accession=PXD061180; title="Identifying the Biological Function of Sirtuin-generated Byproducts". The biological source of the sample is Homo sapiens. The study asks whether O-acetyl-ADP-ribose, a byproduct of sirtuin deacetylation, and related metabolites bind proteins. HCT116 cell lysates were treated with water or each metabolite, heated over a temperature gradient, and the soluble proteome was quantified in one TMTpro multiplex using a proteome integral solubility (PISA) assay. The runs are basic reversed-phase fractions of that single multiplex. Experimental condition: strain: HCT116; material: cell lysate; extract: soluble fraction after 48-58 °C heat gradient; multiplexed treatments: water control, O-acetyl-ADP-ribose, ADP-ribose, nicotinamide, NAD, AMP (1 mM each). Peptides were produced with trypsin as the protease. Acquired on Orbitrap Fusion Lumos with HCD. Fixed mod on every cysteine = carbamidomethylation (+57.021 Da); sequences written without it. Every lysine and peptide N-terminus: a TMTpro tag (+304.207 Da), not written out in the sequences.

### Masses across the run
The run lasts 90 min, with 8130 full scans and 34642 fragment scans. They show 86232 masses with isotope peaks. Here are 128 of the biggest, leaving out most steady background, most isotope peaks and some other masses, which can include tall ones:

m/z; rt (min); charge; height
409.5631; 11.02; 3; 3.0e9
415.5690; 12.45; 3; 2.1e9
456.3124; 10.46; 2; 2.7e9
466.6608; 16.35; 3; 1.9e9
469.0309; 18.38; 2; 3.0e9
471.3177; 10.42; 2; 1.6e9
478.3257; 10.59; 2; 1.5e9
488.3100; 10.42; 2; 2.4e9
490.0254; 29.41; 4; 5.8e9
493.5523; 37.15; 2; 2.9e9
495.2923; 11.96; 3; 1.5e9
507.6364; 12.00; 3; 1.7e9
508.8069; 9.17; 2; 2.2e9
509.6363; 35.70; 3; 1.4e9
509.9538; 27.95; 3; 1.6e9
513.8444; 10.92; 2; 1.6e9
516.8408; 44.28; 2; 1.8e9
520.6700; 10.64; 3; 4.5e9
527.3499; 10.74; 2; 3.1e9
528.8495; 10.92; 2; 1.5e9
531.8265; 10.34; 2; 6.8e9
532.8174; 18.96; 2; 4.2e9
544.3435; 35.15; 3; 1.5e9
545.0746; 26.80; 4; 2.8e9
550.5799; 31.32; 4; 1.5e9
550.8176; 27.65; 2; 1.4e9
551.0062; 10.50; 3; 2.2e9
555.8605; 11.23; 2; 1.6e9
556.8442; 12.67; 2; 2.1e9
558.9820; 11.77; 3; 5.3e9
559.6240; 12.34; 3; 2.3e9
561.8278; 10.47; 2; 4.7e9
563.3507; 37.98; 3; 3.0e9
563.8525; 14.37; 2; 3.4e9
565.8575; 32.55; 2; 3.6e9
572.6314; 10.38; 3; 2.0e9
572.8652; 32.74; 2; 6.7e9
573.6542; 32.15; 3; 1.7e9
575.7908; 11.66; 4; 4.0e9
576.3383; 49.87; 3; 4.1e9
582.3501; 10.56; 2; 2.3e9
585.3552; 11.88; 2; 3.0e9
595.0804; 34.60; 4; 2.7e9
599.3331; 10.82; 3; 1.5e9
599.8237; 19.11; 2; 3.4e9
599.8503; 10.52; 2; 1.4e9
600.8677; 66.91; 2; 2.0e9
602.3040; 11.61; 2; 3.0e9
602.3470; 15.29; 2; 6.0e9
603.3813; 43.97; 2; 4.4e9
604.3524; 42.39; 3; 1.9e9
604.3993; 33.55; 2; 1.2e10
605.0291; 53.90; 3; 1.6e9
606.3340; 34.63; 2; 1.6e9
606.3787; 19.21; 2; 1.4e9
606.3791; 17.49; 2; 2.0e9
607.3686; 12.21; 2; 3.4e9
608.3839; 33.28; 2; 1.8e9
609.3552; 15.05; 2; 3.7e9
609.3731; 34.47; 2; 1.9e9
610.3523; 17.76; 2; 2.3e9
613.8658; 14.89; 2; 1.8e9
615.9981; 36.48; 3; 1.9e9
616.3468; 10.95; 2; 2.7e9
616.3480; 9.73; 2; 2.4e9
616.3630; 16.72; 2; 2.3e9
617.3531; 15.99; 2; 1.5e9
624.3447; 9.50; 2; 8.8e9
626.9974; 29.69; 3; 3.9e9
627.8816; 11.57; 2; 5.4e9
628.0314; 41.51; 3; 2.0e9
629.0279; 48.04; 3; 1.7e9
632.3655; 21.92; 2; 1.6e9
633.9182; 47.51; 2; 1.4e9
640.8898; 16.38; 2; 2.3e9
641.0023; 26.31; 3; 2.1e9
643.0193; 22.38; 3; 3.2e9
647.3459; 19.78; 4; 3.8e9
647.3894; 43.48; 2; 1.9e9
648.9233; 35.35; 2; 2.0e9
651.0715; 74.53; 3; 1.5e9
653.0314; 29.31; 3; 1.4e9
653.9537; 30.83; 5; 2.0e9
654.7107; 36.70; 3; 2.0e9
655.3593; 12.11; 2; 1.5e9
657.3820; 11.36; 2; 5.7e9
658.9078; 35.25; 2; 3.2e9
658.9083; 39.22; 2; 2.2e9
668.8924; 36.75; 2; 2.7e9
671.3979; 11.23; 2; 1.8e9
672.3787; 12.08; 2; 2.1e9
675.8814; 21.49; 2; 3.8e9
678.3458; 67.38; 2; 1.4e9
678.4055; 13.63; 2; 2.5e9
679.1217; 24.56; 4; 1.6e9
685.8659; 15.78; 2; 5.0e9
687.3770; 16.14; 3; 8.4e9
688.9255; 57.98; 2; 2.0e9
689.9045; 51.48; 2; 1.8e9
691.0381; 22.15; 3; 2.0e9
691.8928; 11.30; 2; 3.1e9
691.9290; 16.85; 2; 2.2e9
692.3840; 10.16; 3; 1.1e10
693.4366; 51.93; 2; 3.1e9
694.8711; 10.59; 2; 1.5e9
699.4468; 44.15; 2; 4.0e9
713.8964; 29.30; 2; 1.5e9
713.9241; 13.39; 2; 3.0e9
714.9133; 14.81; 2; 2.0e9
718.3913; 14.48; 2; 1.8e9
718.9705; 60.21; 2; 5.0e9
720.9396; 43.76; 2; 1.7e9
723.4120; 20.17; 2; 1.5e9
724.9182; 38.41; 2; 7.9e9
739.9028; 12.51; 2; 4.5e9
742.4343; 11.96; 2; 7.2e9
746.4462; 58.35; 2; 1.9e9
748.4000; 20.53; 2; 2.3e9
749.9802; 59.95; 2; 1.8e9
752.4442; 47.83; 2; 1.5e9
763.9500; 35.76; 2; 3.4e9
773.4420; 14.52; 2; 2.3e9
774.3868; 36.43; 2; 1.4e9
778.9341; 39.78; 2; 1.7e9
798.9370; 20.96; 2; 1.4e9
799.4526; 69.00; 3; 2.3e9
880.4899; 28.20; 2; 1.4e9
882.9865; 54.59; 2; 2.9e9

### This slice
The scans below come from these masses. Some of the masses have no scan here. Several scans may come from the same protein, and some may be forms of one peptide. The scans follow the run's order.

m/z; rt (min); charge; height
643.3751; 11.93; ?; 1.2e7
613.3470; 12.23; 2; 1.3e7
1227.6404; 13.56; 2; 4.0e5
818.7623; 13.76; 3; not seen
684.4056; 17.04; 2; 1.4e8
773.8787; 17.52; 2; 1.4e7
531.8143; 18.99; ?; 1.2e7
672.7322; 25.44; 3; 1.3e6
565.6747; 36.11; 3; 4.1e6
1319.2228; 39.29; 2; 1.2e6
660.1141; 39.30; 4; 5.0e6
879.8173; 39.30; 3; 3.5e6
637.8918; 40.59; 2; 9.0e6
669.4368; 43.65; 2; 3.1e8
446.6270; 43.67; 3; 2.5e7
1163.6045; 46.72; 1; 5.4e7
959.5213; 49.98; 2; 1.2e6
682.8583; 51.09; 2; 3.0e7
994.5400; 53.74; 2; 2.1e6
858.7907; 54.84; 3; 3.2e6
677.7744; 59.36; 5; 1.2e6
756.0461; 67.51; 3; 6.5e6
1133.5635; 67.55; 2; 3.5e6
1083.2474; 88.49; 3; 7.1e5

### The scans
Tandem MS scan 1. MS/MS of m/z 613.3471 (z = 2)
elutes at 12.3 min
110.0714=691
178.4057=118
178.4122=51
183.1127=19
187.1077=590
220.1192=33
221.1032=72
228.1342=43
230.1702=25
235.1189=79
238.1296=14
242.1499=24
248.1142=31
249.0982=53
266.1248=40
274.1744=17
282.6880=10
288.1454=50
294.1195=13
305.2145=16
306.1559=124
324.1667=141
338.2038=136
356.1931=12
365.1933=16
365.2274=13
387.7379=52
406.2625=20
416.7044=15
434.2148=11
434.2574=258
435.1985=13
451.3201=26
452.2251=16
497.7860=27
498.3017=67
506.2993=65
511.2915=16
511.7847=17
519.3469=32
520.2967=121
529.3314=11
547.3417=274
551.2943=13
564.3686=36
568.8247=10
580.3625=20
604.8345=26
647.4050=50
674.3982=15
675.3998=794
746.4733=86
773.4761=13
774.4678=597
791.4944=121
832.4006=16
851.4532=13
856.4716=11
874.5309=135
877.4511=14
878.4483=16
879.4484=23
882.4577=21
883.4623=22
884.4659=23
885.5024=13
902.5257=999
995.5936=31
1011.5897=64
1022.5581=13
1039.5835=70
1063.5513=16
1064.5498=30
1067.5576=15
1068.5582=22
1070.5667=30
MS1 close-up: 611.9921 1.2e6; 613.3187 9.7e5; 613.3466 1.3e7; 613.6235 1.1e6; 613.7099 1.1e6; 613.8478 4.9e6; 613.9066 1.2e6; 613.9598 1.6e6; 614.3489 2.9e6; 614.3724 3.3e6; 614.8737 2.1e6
Best hit: EIQVQHPA
Confidence: confident, 99%
Peak identities: 110.0714 imm(H) | 187.1077 y_2 | 228.1342 int QV | 235.1189 int HP | 238.1296 int QH-CO | 242.1499 int IQ | 266.1248 int QH | 305.2145 intact tag | 306.1559 y_3-H2O | 324.1667 y_3 | 356.1931 int QVQ | 365.1933 int VQH | 406.2625 a_1 | 434.2148 y_4-H2O | 434.2574 b_1 | 435.1985 y_4-NH3 | 452.2251 y_4 | 511.2915 b_6-H2O^2 | 511.7847 b_6-NH3^2 | 519.3469 a_2 | 520.2967 b_6^2 | 529.3314 b_2-H2O | 547.3417 b_2 | 551.2943 y_5 | 568.8247 b_7^2 | 604.8345 p-NH3^2 | 647.4050 a_3 | 675.3998 b_3 | 746.4733 a_4 | 774.4678 b_4 | 874.5309 a_5 | 885.5024 b_5-NH3 | 902.5257 b_5 | 1011.5897 a_6 | 1022.5581 b_6-NH3 | 1039.5835 b_6

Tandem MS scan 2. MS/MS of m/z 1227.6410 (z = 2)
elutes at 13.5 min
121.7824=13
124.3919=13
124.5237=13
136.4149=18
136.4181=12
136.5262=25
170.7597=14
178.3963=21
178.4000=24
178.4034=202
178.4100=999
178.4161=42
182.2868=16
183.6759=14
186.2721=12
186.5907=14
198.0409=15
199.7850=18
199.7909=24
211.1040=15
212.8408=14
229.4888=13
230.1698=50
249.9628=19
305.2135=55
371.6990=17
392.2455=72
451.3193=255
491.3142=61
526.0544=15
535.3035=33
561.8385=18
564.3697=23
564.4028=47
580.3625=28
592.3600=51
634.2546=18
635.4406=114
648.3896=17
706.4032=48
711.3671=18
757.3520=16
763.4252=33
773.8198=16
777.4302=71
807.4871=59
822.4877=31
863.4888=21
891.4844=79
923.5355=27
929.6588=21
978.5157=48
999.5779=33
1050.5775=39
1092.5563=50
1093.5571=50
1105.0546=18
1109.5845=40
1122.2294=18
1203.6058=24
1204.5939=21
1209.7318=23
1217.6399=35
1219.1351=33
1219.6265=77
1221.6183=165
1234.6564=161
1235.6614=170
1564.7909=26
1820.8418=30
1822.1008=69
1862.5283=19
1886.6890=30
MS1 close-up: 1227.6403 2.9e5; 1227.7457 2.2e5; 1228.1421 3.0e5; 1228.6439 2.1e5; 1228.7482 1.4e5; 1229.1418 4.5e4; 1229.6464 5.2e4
Best hit: SVTNGQSNQPSNEGDAIK
Confidence: confident, 99%
Peak identities: 305.2135 intact tag | 392.2455 b_1 | 451.3193 y_1 | 491.3142 b_2 | 564.3697 a_3 | 564.4028 y_2 | 592.3600 b_3 | 635.4406 y_3 | 706.4032 b_4 | 763.4252 b_5 | 807.4871 y_5 | 863.4888 a_6 | 891.4844 b_6 | 978.5157 b_7 | 1050.5775 y_7 | 1092.5563 b_8 | 1093.5571 b_8+i | 1217.6399 y_9-NH3 | 1234.6564 y_9 | 1235.6614 y_9+i

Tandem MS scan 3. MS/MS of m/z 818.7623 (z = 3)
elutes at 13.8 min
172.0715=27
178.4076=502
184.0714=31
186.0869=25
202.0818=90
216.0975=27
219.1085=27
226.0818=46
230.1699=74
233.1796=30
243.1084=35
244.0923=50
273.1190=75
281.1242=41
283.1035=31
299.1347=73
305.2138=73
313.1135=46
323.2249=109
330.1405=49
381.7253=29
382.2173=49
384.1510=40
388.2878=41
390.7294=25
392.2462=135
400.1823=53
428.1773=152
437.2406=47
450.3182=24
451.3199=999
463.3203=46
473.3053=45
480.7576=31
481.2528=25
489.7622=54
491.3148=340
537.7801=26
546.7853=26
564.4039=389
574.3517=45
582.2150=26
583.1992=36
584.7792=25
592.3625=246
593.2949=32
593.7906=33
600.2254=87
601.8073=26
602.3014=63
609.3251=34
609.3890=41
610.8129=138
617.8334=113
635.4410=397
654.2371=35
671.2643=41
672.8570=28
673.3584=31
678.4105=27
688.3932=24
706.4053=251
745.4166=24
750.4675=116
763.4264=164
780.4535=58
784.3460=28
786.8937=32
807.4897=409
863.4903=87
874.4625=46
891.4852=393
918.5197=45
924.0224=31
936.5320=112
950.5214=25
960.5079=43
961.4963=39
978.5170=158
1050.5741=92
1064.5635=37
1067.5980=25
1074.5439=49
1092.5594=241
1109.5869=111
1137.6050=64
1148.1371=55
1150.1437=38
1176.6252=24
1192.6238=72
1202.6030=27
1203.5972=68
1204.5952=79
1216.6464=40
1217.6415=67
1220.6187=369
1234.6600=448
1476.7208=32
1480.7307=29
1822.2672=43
Same neutral mass as scan 2, at another charge and at about the same time. The peaks in common include scan 2's b_7, b_8, y_1, y_2, y_3, y_5, y_7 and y_9.
Best hit: SVTNGQSNQPSNEGDAIK
Confidence: confident, 99%
Peak identities: 172.0715 int NG | 184.0714 int SN-H2O | 186.0869 int GQ | 202.0818 int SN | 216.0975 int TN | 226.0818 int NE-H2O | 243.1084 int NQ | 244.0923 int NE | 273.1190 int TNG | 281.1242 int PSN-H2O | 299.1347 int PSN | 305.2138 intact tag | 330.1405 int QSN | 392.2462 b_1 | 428.1773 int PSNE | 451.3199 y_1 | 463.3203 a_2 | 473.3053 b_2-H2O | 491.3148 b_2 | 564.4039 y_2 | 574.3517 b_3-H2O | 592.3625 b_3 | 600.2254 int PSNEGD | 609.3251 y_9-NH3^2 | 617.8334 y_9^2 | 635.4410 y_3 | 672.8570 y_10-H2O^2 | 673.3584 y_10-H2O^2+i | 678.4105 a_4 | 688.3932 b_4-H2O | 706.4053 b_4 | 745.4166 b_5-H2O | 750.4675 y_4 | 763.4264 b_5 | 807.4897 y_5 | 863.4903 a_6 | 874.4625 b_6-NH3 | 891.4852 b_6 | 918.5197 y_6-H2O | 936.5320 y_6 | 950.5214 a_7 | 960.5079 b_7-H2O | 961.4963 b_7-NH3 | 978.5170 b_7 | 1050.5741 y_7 | 1064.5635 a_8 | 1074.5439 b_8-H2O | 1092.5594 b_8 | 1137.6050 y_8 | 1192.6238 a_9 | 1202.6030 b_9-H2O | 1203.5972 b_9-NH3 | 1204.5952 b_9-NH3+i | 1216.6464 y_9-H2O | 1217.6415 y_9-NH3 | 1220.6187 b_9 | 1234.6600 y_9

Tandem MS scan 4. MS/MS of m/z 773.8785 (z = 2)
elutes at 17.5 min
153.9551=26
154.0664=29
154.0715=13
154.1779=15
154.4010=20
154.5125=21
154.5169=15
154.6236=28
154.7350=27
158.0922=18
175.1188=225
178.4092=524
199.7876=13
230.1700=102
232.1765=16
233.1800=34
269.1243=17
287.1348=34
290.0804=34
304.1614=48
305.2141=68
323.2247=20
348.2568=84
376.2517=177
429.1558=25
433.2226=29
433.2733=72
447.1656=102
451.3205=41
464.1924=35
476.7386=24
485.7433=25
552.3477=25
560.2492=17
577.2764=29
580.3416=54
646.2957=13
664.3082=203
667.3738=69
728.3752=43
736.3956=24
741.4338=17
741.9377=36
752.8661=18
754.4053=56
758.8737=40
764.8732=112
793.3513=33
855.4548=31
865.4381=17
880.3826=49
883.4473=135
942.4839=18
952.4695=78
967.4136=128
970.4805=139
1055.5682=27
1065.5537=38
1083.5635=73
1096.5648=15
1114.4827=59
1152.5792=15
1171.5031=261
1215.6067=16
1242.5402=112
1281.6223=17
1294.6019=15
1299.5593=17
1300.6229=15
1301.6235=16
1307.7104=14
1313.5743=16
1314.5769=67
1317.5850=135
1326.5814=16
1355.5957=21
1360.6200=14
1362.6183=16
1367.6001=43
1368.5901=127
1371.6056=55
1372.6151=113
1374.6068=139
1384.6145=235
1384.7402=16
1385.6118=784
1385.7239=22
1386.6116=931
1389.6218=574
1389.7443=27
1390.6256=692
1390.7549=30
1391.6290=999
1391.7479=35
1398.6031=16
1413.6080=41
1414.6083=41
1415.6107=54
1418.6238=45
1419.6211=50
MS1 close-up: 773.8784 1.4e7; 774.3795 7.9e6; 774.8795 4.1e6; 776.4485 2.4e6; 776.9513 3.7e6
Best hit: AGFSSESLCER
Confidence: confident, 99%
Peak identities: 158.0922 y_1-NH3 | 175.1188 y_1 | 287.1348 y_2-NH3 | 304.1614 y_2 | 305.2141 intact tag | 348.2568 a_1 | 376.2517 b_1 | 433.2733 b_2 | 447.1656 y_3-NH3 | 464.1924 y_3 | 552.3477 a_3 | 560.2492 y_4-NH3 | 577.2764 y_4 | 580.3416 b_3 | 646.2957 y_5-H2O | 664.3082 y_5 | 667.3738 b_4 | 736.3956 b_5-H2O | 754.4053 b_5 | 764.8732 p-H2O^2 | 793.3513 y_6 | 855.4548 a_6 | 865.4381 b_6-H2O | 880.3826 y_7 | 883.4473 b_6 | 942.4839 a_7 | 952.4695 b_7-H2O | 967.4136 y_8 | 970.4805 b_7 | 1055.5682 a_8 | 1065.5537 b_8-H2O | 1083.5635 b_8 | 1114.4827 y_9 | 1171.5031 y_10

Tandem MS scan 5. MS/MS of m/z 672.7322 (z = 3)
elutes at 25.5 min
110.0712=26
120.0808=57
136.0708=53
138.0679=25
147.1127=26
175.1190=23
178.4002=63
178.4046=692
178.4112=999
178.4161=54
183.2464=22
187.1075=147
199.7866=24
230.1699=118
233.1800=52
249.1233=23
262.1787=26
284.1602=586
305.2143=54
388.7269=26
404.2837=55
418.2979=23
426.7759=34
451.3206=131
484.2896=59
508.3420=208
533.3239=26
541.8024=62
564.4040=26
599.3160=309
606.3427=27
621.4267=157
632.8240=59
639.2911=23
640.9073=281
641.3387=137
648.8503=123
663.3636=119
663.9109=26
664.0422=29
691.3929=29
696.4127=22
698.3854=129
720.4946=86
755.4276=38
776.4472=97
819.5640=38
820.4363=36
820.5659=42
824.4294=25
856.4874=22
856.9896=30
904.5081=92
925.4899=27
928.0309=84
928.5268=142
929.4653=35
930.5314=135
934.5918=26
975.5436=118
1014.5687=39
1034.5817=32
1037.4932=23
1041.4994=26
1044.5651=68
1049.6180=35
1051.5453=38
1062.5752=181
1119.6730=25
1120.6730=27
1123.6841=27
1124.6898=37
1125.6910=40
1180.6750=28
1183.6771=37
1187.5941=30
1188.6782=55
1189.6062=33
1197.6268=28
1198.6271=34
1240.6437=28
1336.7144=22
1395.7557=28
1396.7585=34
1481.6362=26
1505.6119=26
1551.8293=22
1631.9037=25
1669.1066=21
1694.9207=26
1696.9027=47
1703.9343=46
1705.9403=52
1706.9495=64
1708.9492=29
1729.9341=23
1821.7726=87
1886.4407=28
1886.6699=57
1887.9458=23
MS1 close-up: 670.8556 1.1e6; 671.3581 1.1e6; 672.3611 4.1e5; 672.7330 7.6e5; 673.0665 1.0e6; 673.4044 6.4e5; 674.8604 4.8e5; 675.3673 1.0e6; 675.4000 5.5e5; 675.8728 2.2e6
Best hit: KDDDDVVIGK
Confidence: confident, 99%
Peak identities: 305.2143 intact tag | 426.7759 b_2^2 | 451.3206 y_1 | 484.2896 b_3^2 | 508.3420 y_2 | 541.8024 b_4^2 | 599.3160 b_5^2 | 621.4267 y_3 | 648.8503 b_6^2 | 698.3854 b_7^2 | 720.4946 y_4 | 819.5640 y_5 | 934.5918 y_6 | 1049.6180 y_7 | 1197.6268 b_5 | 1198.6271 b_5+i | 1395.7557 b_7 | 1396.7585 b_7+i

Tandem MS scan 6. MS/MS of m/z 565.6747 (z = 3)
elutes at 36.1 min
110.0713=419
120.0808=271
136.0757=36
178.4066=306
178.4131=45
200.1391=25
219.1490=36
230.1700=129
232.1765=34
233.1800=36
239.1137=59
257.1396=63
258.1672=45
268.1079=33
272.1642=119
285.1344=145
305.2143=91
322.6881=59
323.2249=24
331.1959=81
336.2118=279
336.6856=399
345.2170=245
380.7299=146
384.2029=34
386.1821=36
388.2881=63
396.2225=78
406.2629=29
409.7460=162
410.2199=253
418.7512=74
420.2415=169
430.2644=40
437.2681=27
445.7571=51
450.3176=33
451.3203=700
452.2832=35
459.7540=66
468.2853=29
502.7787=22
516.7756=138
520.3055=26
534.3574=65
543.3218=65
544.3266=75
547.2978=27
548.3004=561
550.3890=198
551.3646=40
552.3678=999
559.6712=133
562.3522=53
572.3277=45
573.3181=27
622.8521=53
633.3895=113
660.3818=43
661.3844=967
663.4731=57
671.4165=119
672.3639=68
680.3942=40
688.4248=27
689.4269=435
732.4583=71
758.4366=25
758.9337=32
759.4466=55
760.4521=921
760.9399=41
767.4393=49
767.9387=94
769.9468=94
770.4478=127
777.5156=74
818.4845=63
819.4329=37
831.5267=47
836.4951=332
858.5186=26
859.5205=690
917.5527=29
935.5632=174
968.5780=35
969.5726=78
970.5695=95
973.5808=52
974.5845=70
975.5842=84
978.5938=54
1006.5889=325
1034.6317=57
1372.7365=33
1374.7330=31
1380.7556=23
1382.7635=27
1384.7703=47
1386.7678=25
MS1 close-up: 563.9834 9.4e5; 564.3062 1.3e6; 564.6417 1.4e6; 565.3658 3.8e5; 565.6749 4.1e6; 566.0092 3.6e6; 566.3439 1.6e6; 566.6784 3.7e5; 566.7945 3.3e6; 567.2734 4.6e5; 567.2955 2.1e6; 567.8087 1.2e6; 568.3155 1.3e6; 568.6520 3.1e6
Best hit: DQLVVFHTK
Confidence: confident, 99%
Peak identities: 110.0713 imm(H) | 120.0808 imm(F) | 239.1137 int HT | 257.1396 int FH-CO | 285.1344 int FH | 305.2143 intact tag | 336.2118 y_3-H2O^2 | 345.2170 y_3^2 | 384.2029 int VFH | 386.1821 int FHT | 409.7460 y_4-H2O^2 | 418.7512 y_4^2 | 420.2415 b_1 | 451.3203 y_1 | 468.2853 y_5^2 | 520.3055 a_2 | 534.3574 y_2-H2O | 548.3004 b_2 | 552.3678 y_2 | 559.6712 p-H2O^3 | 572.3277 b_7^2 | 622.8521 b_8^2 | 633.3895 a_3 | 661.3844 b_3 | 671.4165 y_3-H2O | 689.4269 y_3 | 732.4583 a_4 | 760.4521 b_4 | 818.4845 y_4-H2O | 831.5267 a_5 | 836.4951 y_4 | 859.5205 b_5 | 917.5527 y_5-H2O | 935.5632 y_5 | 978.5938 a_6 | 1006.5889 b_6 | 1034.6317 y_6

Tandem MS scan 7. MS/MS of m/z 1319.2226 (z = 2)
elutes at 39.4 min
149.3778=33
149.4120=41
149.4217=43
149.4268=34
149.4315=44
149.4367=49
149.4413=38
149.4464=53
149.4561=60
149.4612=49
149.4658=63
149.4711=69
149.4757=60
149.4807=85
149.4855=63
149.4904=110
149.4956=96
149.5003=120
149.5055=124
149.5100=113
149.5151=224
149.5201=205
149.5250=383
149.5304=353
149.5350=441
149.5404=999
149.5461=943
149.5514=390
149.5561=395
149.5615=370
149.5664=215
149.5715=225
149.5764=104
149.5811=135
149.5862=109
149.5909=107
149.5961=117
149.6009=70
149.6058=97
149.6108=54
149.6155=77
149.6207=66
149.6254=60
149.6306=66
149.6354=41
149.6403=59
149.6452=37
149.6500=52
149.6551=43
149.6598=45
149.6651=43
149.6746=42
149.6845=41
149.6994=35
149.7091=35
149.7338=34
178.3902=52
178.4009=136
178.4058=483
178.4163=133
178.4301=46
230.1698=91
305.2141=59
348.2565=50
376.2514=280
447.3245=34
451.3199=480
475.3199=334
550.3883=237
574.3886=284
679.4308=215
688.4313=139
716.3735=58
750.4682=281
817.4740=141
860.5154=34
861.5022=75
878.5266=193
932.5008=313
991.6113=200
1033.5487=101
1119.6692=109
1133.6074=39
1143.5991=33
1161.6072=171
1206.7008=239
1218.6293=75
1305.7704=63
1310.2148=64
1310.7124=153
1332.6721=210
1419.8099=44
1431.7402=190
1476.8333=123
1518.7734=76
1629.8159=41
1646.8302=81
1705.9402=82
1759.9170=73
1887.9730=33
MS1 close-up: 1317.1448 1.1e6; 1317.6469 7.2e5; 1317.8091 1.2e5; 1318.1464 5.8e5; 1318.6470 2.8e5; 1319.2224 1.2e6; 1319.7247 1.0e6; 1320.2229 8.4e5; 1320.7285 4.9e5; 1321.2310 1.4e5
Best hit: AVVNEDTQGNVSQLQAEVK
Confidence: confident, 99%
Peak identities: 305.2141 intact tag | 348.2565 a_1 | 376.2514 b_1 | 447.3245 a_2 | 451.3199 y_1 | 475.3199 b_2 | 550.3883 y_2 | 574.3886 b_3 | 679.4308 y_3 | 688.4313 b_4 | 750.4682 y_4 | 817.4740 b_5 | 860.5154 y_5-H2O | 861.5022 y_5-NH3 | 878.5266 y_5 | 932.5008 b_6 | 991.6113 y_6 | 1033.5487 b_7 | 1119.6692 y_7 | 1133.6074 a_8 | 1143.5991 b_8-H2O | 1161.6072 b_8 | 1206.7008 y_8 | 1218.6293 b_9 | 1305.7704 y_9 | 1310.2148 p-H2O^2 | 1310.7124 p-NH3^2 | 1332.6721 b_10 | 1419.8099 y_10 | 1431.7402 b_11 | 1476.8333 y_11 | 1518.7734 b_12 | 1629.8159 b_13-NH3 | 1646.8302 b_13 | 1705.9402 y_13 | 1759.9170 b_14 | 1887.9730 b_15

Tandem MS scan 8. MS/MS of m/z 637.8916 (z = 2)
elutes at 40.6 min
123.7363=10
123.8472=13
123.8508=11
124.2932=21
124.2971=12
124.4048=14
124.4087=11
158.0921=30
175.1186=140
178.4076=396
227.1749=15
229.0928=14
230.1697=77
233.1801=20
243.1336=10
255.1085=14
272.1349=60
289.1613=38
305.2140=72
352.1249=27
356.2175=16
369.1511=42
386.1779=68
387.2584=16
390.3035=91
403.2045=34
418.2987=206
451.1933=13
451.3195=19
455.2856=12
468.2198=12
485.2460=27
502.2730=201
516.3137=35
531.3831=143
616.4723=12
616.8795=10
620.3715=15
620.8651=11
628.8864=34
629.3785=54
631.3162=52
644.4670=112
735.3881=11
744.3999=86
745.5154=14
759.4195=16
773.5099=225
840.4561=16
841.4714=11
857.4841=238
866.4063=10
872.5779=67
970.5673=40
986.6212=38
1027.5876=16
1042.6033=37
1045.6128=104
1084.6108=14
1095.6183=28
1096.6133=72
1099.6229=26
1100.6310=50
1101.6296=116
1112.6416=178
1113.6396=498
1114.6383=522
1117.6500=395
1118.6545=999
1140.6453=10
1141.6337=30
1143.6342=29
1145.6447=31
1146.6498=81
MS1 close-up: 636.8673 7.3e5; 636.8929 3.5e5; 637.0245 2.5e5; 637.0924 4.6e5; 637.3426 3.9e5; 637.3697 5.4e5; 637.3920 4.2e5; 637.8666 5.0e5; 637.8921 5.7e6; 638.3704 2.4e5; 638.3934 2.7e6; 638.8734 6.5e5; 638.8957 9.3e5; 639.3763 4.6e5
Best hit: ILLEVNNR
Confidence: confident, 99%
Peak identities: 158.0921 y_1-NH3 | 175.1186 y_1 | 272.1349 y_2-NH3 | 289.1613 y_2 | 305.2140 intact tag | 356.2175 int LLE | 386.1779 y_3-NH3 | 390.3035 a_1 | 403.2045 y_3 | 418.2987 b_1 | 455.2856 int LLEV | 485.2460 y_4-NH3 | 502.2730 y_4 | 531.3831 b_2 | 616.4723 a_3 | 628.8864 p-H2O^2 | 629.3785 p-NH3^2 | 631.3162 y_5 | 644.4670 b_3 | 744.3999 y_6 | 745.5154 a_4 | 773.5099 b_4 | 840.4561 y_7-NH3 | 857.4841 y_7 | 872.5779 b_5 | 986.6212 b_6

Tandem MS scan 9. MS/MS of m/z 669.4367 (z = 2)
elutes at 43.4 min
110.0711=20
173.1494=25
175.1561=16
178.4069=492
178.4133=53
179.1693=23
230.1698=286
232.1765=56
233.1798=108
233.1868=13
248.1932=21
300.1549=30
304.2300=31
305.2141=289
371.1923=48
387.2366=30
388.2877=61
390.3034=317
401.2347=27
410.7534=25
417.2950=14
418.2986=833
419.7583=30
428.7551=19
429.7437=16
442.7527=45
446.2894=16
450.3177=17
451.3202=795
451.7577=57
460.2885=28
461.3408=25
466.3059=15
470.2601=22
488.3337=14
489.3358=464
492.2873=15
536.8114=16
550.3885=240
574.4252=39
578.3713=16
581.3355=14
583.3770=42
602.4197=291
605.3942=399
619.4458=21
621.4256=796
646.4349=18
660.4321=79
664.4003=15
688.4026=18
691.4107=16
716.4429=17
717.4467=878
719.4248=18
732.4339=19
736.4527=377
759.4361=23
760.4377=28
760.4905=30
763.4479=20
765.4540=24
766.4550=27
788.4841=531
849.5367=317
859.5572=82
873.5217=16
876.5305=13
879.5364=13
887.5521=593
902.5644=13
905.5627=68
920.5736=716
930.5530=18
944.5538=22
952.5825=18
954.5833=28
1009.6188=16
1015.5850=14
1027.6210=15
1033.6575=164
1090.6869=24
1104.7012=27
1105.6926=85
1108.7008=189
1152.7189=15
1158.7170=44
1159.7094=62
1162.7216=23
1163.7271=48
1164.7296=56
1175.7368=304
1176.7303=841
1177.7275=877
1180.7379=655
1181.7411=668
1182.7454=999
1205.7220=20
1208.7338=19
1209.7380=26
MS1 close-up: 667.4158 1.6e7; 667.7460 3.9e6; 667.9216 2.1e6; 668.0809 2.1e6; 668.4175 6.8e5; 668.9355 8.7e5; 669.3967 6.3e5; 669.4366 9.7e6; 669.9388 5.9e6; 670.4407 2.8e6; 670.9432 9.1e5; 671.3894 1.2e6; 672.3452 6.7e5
Best hit: IALDAVK
Confidence: confident, 99%
Peak identities: 300.1549 int ALD | 305.2141 intact tag | 371.1923 int ALDA | 390.3034 a_1 | 418.2986 b_1 | 451.3202 y_1 | 461.3408 a_2 | 489.3358 b_2 | 550.3885 y_2 | 574.4252 a_3 | 602.4197 b_3 | 621.4256 y_3 | 660.4321 p-H2O^2 | 717.4467 b_4 | 719.4248 y_4-NH3 | 736.4527 y_4 | 760.4905 a_5 | 788.4841 b_5 | 849.5367 y_5 | 859.5572 a_6 | 887.5521 b_6 | 902.5644 y_6-H2O | 920.5736 y_6

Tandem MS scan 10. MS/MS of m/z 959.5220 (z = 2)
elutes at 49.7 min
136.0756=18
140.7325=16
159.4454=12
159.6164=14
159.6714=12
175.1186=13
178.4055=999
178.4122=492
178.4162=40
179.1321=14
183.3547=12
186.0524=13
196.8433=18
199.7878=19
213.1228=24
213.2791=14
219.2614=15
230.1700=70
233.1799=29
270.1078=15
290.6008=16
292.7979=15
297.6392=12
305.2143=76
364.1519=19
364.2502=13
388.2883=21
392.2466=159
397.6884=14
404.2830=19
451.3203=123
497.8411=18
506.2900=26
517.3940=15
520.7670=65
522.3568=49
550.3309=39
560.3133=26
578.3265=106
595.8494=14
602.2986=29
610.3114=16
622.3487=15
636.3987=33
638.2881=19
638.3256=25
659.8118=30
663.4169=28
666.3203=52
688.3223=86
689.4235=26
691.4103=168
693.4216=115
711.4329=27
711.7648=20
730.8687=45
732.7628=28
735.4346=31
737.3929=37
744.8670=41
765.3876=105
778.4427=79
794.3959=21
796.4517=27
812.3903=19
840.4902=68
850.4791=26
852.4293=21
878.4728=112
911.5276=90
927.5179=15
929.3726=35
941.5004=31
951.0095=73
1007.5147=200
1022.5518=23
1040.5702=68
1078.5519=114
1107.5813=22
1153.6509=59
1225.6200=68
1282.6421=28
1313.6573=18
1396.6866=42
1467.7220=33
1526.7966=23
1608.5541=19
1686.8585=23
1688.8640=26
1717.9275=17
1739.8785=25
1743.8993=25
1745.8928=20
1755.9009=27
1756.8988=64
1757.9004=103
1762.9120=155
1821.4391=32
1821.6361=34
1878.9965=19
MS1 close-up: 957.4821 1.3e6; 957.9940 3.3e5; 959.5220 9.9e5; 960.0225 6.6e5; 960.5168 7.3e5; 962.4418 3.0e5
Best hit: SNCVLEAFGNAK
Confidence: confident, 99%
Peak identities: 305.2143 intact tag | 364.2502 a_1 | 392.2466 b_1 | 451.3203 y_1 | 506.2900 b_2 | 522.3568 y_2 | 636.3987 y_3 | 638.3256 a_3 | 666.3203 b_3 | 693.4216 y_4 | 737.3929 a_4 | 765.3876 b_4 | 840.4902 y_5 | 850.4791 a_5 | 878.4728 b_5 | 911.5276 y_6 | 951.0095 p-NH3^2 | 1007.5147 b_6 | 1022.5518 y_7-H2O | 1040.5702 y_7 | 1078.5519 b_7 | 1153.6509 y_8 | 1225.6200 b_8 | 1282.6421 b_9 | 1396.6866 b_10 | 1467.7220 b_11 | 1526.7966 y_11

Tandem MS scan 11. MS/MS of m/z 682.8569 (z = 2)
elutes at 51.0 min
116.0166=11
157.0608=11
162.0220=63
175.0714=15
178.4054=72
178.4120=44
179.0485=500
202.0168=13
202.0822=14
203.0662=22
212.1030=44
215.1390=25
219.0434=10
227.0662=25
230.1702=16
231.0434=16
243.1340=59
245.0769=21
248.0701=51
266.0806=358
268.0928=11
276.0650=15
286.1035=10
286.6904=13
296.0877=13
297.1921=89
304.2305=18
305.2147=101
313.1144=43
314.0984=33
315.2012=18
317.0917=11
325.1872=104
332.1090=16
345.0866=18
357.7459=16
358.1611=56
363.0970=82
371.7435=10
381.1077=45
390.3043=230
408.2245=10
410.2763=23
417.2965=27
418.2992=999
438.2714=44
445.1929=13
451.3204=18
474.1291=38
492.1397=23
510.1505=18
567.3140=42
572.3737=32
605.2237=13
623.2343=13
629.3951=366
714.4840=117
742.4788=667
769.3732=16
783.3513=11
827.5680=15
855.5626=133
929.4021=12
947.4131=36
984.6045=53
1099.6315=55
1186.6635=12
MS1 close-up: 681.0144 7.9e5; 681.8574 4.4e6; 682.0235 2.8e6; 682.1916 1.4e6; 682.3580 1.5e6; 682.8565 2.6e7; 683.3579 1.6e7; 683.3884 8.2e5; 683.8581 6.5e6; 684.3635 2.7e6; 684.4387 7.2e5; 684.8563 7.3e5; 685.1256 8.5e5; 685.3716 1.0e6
Best hit: IPGGIIEDSC
Confidence: confident, 99%
Peak identities: 175.0714 int DS-CO | 179.0485 y_1 | 203.0662 int DS | 212.1030 int PGG | 215.1390 int IE-CO | 227.0662 int ED-H2O | 243.1340 int IE | 245.0769 int ED | 248.0701 y_2-H2O | 266.0806 y_2 | 305.2147 intact tag | 314.0984 int EDS-H2O | 325.1872 int PGGI | 332.1090 int EDS | 358.1611 int IED | 363.0970 y_3-H2O | 381.1077 y_3 | 390.3043 a_1 | 418.2992 b_1 | 438.2714 int PGGII | 445.1929 int IEDS | 492.1397 y_4-H2O | 510.1505 y_4 | 567.3140 int PGGIIE | 572.3737 b_3 | 605.2237 y_5-H2O | 623.2343 y_5 | 629.3951 b_4 | 714.4840 a_5 | 742.4788 b_5 | 827.5680 a_6 | 855.5626 b_6 | 929.4021 y_9-H2O | 947.4131 y_9 | 984.6045 b_7 | 1099.6315 b_8 | 1186.6635 b_9

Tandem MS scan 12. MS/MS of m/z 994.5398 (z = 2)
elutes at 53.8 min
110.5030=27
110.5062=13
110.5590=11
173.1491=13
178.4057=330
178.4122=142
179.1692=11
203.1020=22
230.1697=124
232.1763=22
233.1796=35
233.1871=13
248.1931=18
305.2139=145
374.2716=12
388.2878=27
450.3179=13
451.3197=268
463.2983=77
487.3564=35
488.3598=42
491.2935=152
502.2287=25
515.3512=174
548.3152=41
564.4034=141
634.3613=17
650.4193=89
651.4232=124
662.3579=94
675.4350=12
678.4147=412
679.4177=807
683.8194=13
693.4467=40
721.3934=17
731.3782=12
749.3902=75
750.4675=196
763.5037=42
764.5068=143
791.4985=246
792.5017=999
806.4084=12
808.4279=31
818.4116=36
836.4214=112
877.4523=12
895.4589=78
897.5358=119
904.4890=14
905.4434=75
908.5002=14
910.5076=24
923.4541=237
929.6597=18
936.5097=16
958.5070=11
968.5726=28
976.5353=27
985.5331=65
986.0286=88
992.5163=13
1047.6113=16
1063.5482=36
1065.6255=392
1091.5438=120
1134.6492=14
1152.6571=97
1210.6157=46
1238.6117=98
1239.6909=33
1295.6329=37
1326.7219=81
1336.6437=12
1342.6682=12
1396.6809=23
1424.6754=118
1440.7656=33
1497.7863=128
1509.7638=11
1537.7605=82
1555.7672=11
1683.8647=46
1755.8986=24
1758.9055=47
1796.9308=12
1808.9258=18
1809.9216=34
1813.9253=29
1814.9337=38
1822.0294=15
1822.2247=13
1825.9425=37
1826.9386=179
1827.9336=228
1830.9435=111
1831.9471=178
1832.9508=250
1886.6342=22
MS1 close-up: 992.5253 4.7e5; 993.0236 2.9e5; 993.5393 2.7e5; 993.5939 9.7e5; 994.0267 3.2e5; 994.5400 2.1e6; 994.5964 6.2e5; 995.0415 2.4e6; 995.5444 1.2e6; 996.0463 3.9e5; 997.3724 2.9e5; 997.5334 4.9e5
Best hit: WGNSSSPAFGELK
Confidence: confident, 99%
Peak identities: 305.2139 intact tag | 451.3197 y_1 | 463.2983 a_1 | 491.2935 b_1 | 502.2287 int PAFGE | 548.3152 b_2 | 564.4034 y_2 | 634.3613 a_3 | 662.3579 b_3 | 675.4350 y_3-H2O | 693.4467 y_3 | 721.3934 a_4 | 731.3782 b_4-H2O | 749.3902 b_4 | 750.4675 y_4 | 808.4279 a_5 | 818.4116 b_5-H2O | 836.4214 b_5 | 895.4589 a_6 | 897.5358 y_5 | 905.4434 b_6-H2O | 923.4541 b_6 | 968.5726 y_6 | 985.5331 p-H2O^2 | 986.0286 p-NH3^2 | 1047.6113 y_7-H2O | 1063.5482 a_8 | 1065.6255 y_7 | 1091.5438 b_8 | 1134.6492 y_8-H2O | 1152.6571 y_8 | 1210.6157 a_9 | 1238.6117 b_9 | 1239.6909 y_9 | 1295.6329 b_10 | 1326.7219 y_10 | 1396.6809 a_11 | 1424.6754 b_11 | 1440.7656 y_11 | 1497.7863 y_12 | 1509.7638 a_12 | 1537.7605 b_12

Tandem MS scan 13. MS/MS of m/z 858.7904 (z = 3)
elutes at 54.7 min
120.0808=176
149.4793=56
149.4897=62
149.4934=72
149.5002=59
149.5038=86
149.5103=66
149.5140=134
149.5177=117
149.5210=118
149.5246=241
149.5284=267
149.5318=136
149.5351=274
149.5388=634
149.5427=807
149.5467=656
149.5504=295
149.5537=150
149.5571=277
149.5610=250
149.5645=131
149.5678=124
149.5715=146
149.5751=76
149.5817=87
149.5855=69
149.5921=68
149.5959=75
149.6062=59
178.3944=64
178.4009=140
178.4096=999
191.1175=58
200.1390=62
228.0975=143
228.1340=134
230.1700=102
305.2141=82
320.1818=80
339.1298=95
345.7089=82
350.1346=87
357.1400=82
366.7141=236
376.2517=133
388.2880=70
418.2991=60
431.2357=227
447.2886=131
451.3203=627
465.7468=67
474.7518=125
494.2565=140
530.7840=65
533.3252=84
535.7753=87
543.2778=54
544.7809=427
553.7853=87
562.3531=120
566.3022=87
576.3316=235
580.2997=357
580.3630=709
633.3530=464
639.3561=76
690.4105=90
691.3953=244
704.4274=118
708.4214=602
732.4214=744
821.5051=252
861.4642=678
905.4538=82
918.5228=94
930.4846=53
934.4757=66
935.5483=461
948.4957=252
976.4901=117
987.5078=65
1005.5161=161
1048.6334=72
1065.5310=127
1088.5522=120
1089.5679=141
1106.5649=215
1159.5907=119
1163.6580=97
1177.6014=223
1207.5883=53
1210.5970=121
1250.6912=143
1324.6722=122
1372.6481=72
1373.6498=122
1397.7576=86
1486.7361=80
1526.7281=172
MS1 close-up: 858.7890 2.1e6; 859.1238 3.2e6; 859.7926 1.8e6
Best hit: AAEGVESGTAFSDINLQEK
Confidence: confident, 99%
Peak identities: 120.0808 imm(F) | 200.1390 int IN-CO | 228.1340 int IN | 305.2141 intact tag | 345.7089 y_3-H2O^2 | 350.1346 int FSD | 376.2517 b_1 | 447.2886 b_2 | 451.3203 y_1 | 562.3531 y_2-H2O | 576.3316 b_3 | 580.3630 y_2 | 633.3530 b_4 | 690.4105 y_3-H2O | 691.3953 y_3-NH3 | 704.4274 a_5 | 708.4214 y_3 | 732.4214 b_5 | 821.5051 y_4 | 861.4642 b_6 | 918.5228 y_5-NH3 | 930.4846 b_7-H2O | 935.5483 y_5 | 948.4957 b_7 | 987.5078 b_8-H2O | 1005.5161 b_8 | 1048.6334 y_6 | 1088.5522 b_9-H2O | 1106.5649 b_9 | 1159.5907 b_10-H2O | 1163.6580 y_7 | 1177.6014 b_10 | 1250.6912 y_8 | 1324.6722 b_11 | 1397.7576 y_9 | 1526.7281 b_13

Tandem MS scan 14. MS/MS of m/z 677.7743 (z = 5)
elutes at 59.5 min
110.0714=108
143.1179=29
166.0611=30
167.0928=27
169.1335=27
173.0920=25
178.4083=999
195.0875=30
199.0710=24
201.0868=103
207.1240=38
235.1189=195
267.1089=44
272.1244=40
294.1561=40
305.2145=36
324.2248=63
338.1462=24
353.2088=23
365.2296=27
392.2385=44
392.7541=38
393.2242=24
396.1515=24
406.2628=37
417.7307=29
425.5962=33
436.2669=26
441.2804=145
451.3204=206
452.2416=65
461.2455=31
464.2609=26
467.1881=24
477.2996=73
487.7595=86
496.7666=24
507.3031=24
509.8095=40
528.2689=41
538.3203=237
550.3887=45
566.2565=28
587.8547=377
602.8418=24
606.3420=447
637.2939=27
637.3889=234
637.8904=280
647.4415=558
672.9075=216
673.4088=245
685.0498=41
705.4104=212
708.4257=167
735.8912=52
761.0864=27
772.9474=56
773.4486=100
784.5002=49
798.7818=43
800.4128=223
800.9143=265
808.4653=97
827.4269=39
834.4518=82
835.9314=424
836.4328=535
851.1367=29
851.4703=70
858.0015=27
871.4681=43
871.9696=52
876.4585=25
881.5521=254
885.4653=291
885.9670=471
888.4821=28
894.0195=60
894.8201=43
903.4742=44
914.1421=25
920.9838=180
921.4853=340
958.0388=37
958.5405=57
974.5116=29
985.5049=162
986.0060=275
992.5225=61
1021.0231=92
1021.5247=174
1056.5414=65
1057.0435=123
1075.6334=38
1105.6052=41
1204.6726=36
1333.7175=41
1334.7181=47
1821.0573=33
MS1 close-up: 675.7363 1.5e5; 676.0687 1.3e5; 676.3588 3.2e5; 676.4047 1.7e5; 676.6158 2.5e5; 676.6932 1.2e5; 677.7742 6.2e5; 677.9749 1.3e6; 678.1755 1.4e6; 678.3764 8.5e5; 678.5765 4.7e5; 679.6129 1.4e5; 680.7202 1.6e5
Best hit: TAEVESALVEHEAVAEAAVVGHPHPVK
Confidence: confident, 99%
Peak identities: 110.0714 imm(H) | 167.0928 int GH-CO | 173.0920 int AE-CO | 195.0875 int GH | 201.0868 int AE | 207.1240 int HP-CO | 235.1189 int HP | 267.1089 int EH | 272.1244 int AEA | 294.1561 int VGH | 305.2145 intact tag | 324.2248 y_3^2 | 338.1462 int HEA | 392.2385 y_8^3 | 392.7541 y_4^2 | 393.2242 int VVGH | 396.1515 int EHE | 406.2628 b_1 | 441.2804 y_5^2 | 451.3204 y_1 | 467.1881 int EHEA | 477.2996 b_2 | 509.8095 y_6^2 | 538.3203 y_7^2 | 550.3887 y_2 | 587.8547 y_8^2 | 606.3420 b_3 | 637.3889 y_9^2 | 637.8904 y_9^2+i | 647.4415 y_3 | 672.9075 y_10^2 | 673.4088 y_10^2+i | 705.4104 b_4 | 708.4257 y_11^2 | 735.8912 b_11^2 | 772.9474 y_12^2 | 773.4486 y_12^2+i | 784.5002 y_4 | 800.4128 b_12^2 | 800.9143 b_12^2+i | 808.4653 y_13^2 | 834.4518 b_5 | 835.9314 b_13^2 | 836.4328 b_13^2+i | 851.1367 y_22^3 | 851.4703 y_22^3+i | 858.0015 y_14^2 | 876.4585 b_14-H2O^2 | 881.5521 y_5 | 885.4653 b_14^2 | 885.9670 b_14^2+i | 903.4742 b_6-H2O | 920.9838 b_15^2 | 921.4853 b_6 | 958.0388 y_16^2 | 958.5405 y_16^2+i | 974.5116 b_7-H2O | 985.5049 b_16^2 | 986.0060 b_16^2+i | 992.5225 b_7 | 1021.0231 b_17^2 | 1021.5247 b_17^2+i | 1056.5414 b_18^2 | 1057.0435 b_18^2+i | 1075.6334 y_7 | 1105.6052 b_8 | 1204.6726 b_9 | 1333.7175 b_10 | 1334.7181 b_10+i

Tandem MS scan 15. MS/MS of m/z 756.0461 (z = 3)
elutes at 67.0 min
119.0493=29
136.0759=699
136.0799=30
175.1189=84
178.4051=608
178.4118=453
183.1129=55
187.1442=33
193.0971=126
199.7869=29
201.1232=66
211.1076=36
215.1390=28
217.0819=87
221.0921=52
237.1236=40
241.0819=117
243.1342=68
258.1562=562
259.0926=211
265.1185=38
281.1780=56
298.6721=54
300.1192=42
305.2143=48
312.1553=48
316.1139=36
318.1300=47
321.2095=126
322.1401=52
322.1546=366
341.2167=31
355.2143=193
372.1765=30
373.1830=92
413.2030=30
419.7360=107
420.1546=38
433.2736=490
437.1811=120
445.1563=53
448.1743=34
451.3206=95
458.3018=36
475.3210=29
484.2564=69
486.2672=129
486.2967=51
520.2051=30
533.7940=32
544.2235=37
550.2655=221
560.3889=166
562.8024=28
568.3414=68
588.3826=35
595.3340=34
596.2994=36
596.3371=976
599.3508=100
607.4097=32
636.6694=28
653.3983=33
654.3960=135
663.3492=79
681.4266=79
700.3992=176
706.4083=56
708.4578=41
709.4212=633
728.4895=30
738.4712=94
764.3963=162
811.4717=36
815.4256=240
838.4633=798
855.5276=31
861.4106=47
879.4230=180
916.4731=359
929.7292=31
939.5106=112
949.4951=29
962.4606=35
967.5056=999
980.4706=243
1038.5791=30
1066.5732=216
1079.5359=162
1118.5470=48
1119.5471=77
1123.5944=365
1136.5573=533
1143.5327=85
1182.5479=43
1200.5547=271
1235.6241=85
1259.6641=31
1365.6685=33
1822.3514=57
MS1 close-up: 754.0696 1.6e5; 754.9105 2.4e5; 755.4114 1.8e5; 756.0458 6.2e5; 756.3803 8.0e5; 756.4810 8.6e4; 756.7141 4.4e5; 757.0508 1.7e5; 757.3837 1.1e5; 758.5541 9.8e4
Best hit: QYLEEVGYTDTILDM[Oxidation]R
Confidence: confident, 99%
Peak identities: 136.0759 imm(Y) | 175.1189 y_1 | 187.1442 int TI-CO | 193.0971 int GY-CO | 215.1390 int TI | 217.0819 int TD | 221.0921 int GY | 237.1236 int YT-CO | 241.0819 int EE-H2O | 243.1342 int LE | 258.1562 y_2-CH4SO | 259.0926 int EE | 265.1185 int YT | 300.1192 int TDT-H2O | 305.2143 intact tag | 318.1300 int TDT | 322.1401 int GYT | 322.1546 y_2 | 372.1765 int LEE | 373.1830 y_3-CH4SO | 420.1546 y_3-NH3 | 433.2736 b_1 | 437.1811 y_3 | 486.2672 y_4-CH4SO | 550.2655 y_4 | 568.3414 a_2 | 596.3371 b_2 | 599.3508 y_5-CH4SO | 663.3492 y_5 | 681.4266 a_3 | 700.3992 y_6-CH4SO | 709.4212 b_3 | 764.3963 y_6 | 815.4256 y_7-CH4SO | 838.4633 b_4 | 861.4106 y_7-H2O | 879.4230 y_7 | 916.4731 y_8-CH4SO | 939.5106 a_5 | 949.4951 b_5-H2O | 962.4606 y_8-H2O | 967.5056 b_5 | 980.4706 y_8 | 1038.5791 a_6 | 1066.5732 b_6 | 1079.5359 y_9-CH4SO | 1123.5944 b_7 | 1136.5573 y_10-CH4SO | 1143.5327 y_9 | 1182.5479 y_10-H2O | 1200.5547 y_10 | 1235.6241 y_11-CH4SO

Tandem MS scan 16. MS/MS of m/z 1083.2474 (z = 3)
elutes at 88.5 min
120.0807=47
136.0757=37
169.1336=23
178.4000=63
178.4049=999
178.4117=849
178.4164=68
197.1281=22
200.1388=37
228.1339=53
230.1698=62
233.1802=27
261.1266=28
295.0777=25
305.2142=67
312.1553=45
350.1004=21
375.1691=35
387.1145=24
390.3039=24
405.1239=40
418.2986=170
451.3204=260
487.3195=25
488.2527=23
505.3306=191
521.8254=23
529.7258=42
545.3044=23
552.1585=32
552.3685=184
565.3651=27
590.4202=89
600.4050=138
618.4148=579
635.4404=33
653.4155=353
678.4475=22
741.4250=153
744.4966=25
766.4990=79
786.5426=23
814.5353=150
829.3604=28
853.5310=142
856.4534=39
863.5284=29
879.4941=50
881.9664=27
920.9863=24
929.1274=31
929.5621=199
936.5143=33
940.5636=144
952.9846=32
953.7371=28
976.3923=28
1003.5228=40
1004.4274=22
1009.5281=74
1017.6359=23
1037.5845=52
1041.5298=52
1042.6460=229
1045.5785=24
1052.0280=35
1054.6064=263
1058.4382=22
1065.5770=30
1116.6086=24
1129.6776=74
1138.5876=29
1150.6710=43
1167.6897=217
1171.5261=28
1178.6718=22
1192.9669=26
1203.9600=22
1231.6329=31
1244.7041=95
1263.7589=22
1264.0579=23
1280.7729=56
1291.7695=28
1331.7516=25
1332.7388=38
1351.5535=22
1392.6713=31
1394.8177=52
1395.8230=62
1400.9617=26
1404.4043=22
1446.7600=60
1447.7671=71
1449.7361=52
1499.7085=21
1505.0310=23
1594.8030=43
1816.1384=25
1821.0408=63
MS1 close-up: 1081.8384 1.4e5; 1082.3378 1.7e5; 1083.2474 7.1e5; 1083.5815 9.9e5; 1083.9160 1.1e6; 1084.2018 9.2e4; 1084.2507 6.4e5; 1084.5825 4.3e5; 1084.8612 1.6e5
Best hit: ISIPVDISDSDM[Oxidation]M[Oxidation]LNIINSSITTK
Confidence: confident, 99%
Peak identities: 169.1336 int PV-CO | 197.1281 int PV | 200.1388 int LN-CO | 228.1339 int LN | 261.1266 int M[Oxidation]L | 295.0777 int M[Oxidation]M[Oxidation] | 305.2142 intact tag | 312.1553 int PVD | 350.1004 int SDM[Oxidation] | 375.1691 int M[Oxidation]LN | 390.3039 a_1 | 405.1239 int SDSD | 418.2986 b_1 | 451.3204 y_1 | 487.3195 b_2-H2O | 488.2527 int M[Oxidation]LNI | 505.3306 b_2 | 552.3685 y_2 | 590.4202 a_3 | 600.4050 b_3-H2O | 618.4148 b_3 | 653.4155 y_3 | 766.4990 y_4 | 786.5426 a_5 | 814.5353 b_5 | 853.5310 y_5 | 929.5621 b_6 | 940.5636 y_6 | 1037.5845 y_7-NH3 | 1042.6460 b_7 | 1054.6064 y_7 | 1129.6776 b_8 | 1150.6710 y_8-NH3 | 1167.6897 y_8 | 1244.7041 b_9 | 1263.7589 y_9-NH3 | 1280.7729 y_9 | 1394.8177 y_10 | 1395.8230 y_10+i | 1446.7600 b_11 | 1447.7671 b_11+i

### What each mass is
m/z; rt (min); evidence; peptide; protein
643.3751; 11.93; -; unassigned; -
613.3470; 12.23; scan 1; EIQVQHPA; CCT3
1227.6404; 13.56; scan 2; SVTNGQSNQPSNEGDAIK; KIF15
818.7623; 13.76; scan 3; SVTNGQSNQPSNEGDAIK; KIF15
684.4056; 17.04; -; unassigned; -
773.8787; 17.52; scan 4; AGFSSESLCER; ACSS2
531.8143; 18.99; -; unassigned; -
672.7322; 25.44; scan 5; KDDDDVVIGK; ARPC2
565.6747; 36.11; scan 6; DQLVVFHTK; MYO1D
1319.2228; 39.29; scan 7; AVVNEDTQGNVSQLQAEVK; KIF15
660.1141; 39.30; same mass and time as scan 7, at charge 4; AVVNEDTQGNVSQLQAEVK; KIF15
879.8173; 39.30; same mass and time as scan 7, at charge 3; AVVNEDTQGNVSQLQAEVK; KIF15
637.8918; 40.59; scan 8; ILLEVNNR; ARPC2
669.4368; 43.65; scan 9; IALDAVK; CCT3
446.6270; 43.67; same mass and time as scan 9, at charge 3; IALDAVK; CCT3
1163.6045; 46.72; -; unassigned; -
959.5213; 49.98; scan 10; SNCVLEAFGNAK; MYO1D
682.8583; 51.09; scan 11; IPGGIIEDSC; CCT3
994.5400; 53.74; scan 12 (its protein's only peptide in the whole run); WGNSSSPAFGELK; MTHFR (rests on one peptide)
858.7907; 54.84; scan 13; AAEGVESGTAFSDINLQEK; CZIB
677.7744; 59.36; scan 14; TAEVESALVEHEAVAEAAVVGHPHPVK; ACSS2
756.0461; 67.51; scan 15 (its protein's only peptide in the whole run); QYLEEVGYTDTILDM[Oxidation]R; STRN4 (rests on one peptide)
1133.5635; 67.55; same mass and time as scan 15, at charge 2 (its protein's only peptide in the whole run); QYLEEVGYTDTILDM[Oxidation]R; STRN4 (rests on one peptide)
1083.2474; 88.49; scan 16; ISIPVDISDSDM[Oxidation]M[Oxidation]LNIINSSITTK; CCT3

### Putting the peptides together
- Scans 1, 9, 11 and 16: 4 peptides of T-complex protein 1 subunit gamma (CCT3, P49368). These scans cover residues 69-76, 140-163, 175-181 and 204-213 of its 545 residues.
- Scans 2, 3 and 7: 2 peptides of Kinesin-like protein KIF15 (KIF15, Q9NS87). These scans cover residues 11-28 and 367-385 of its 1388 residues.
- Scans 4 and 14: 2 peptides of Acetyl-coenzyme A synthetase, cytoplasmic (ACSS2, Q9NR19). These scans cover residues 192-202 and 581-607 of its 701 residues.
- Scans 5 and 8: 2 peptides of Actin-related protein 2/3 complex subunit 2 (ARPC2, O15144). These scans cover residues 2-9 and 170-179 of its 300 residues.
- Scans 6 and 10: 2 peptides of Unconventional myosin-Id (MYO1D, O94832). These scans cover residues 141-152 and 914-922 of its 1006 residues.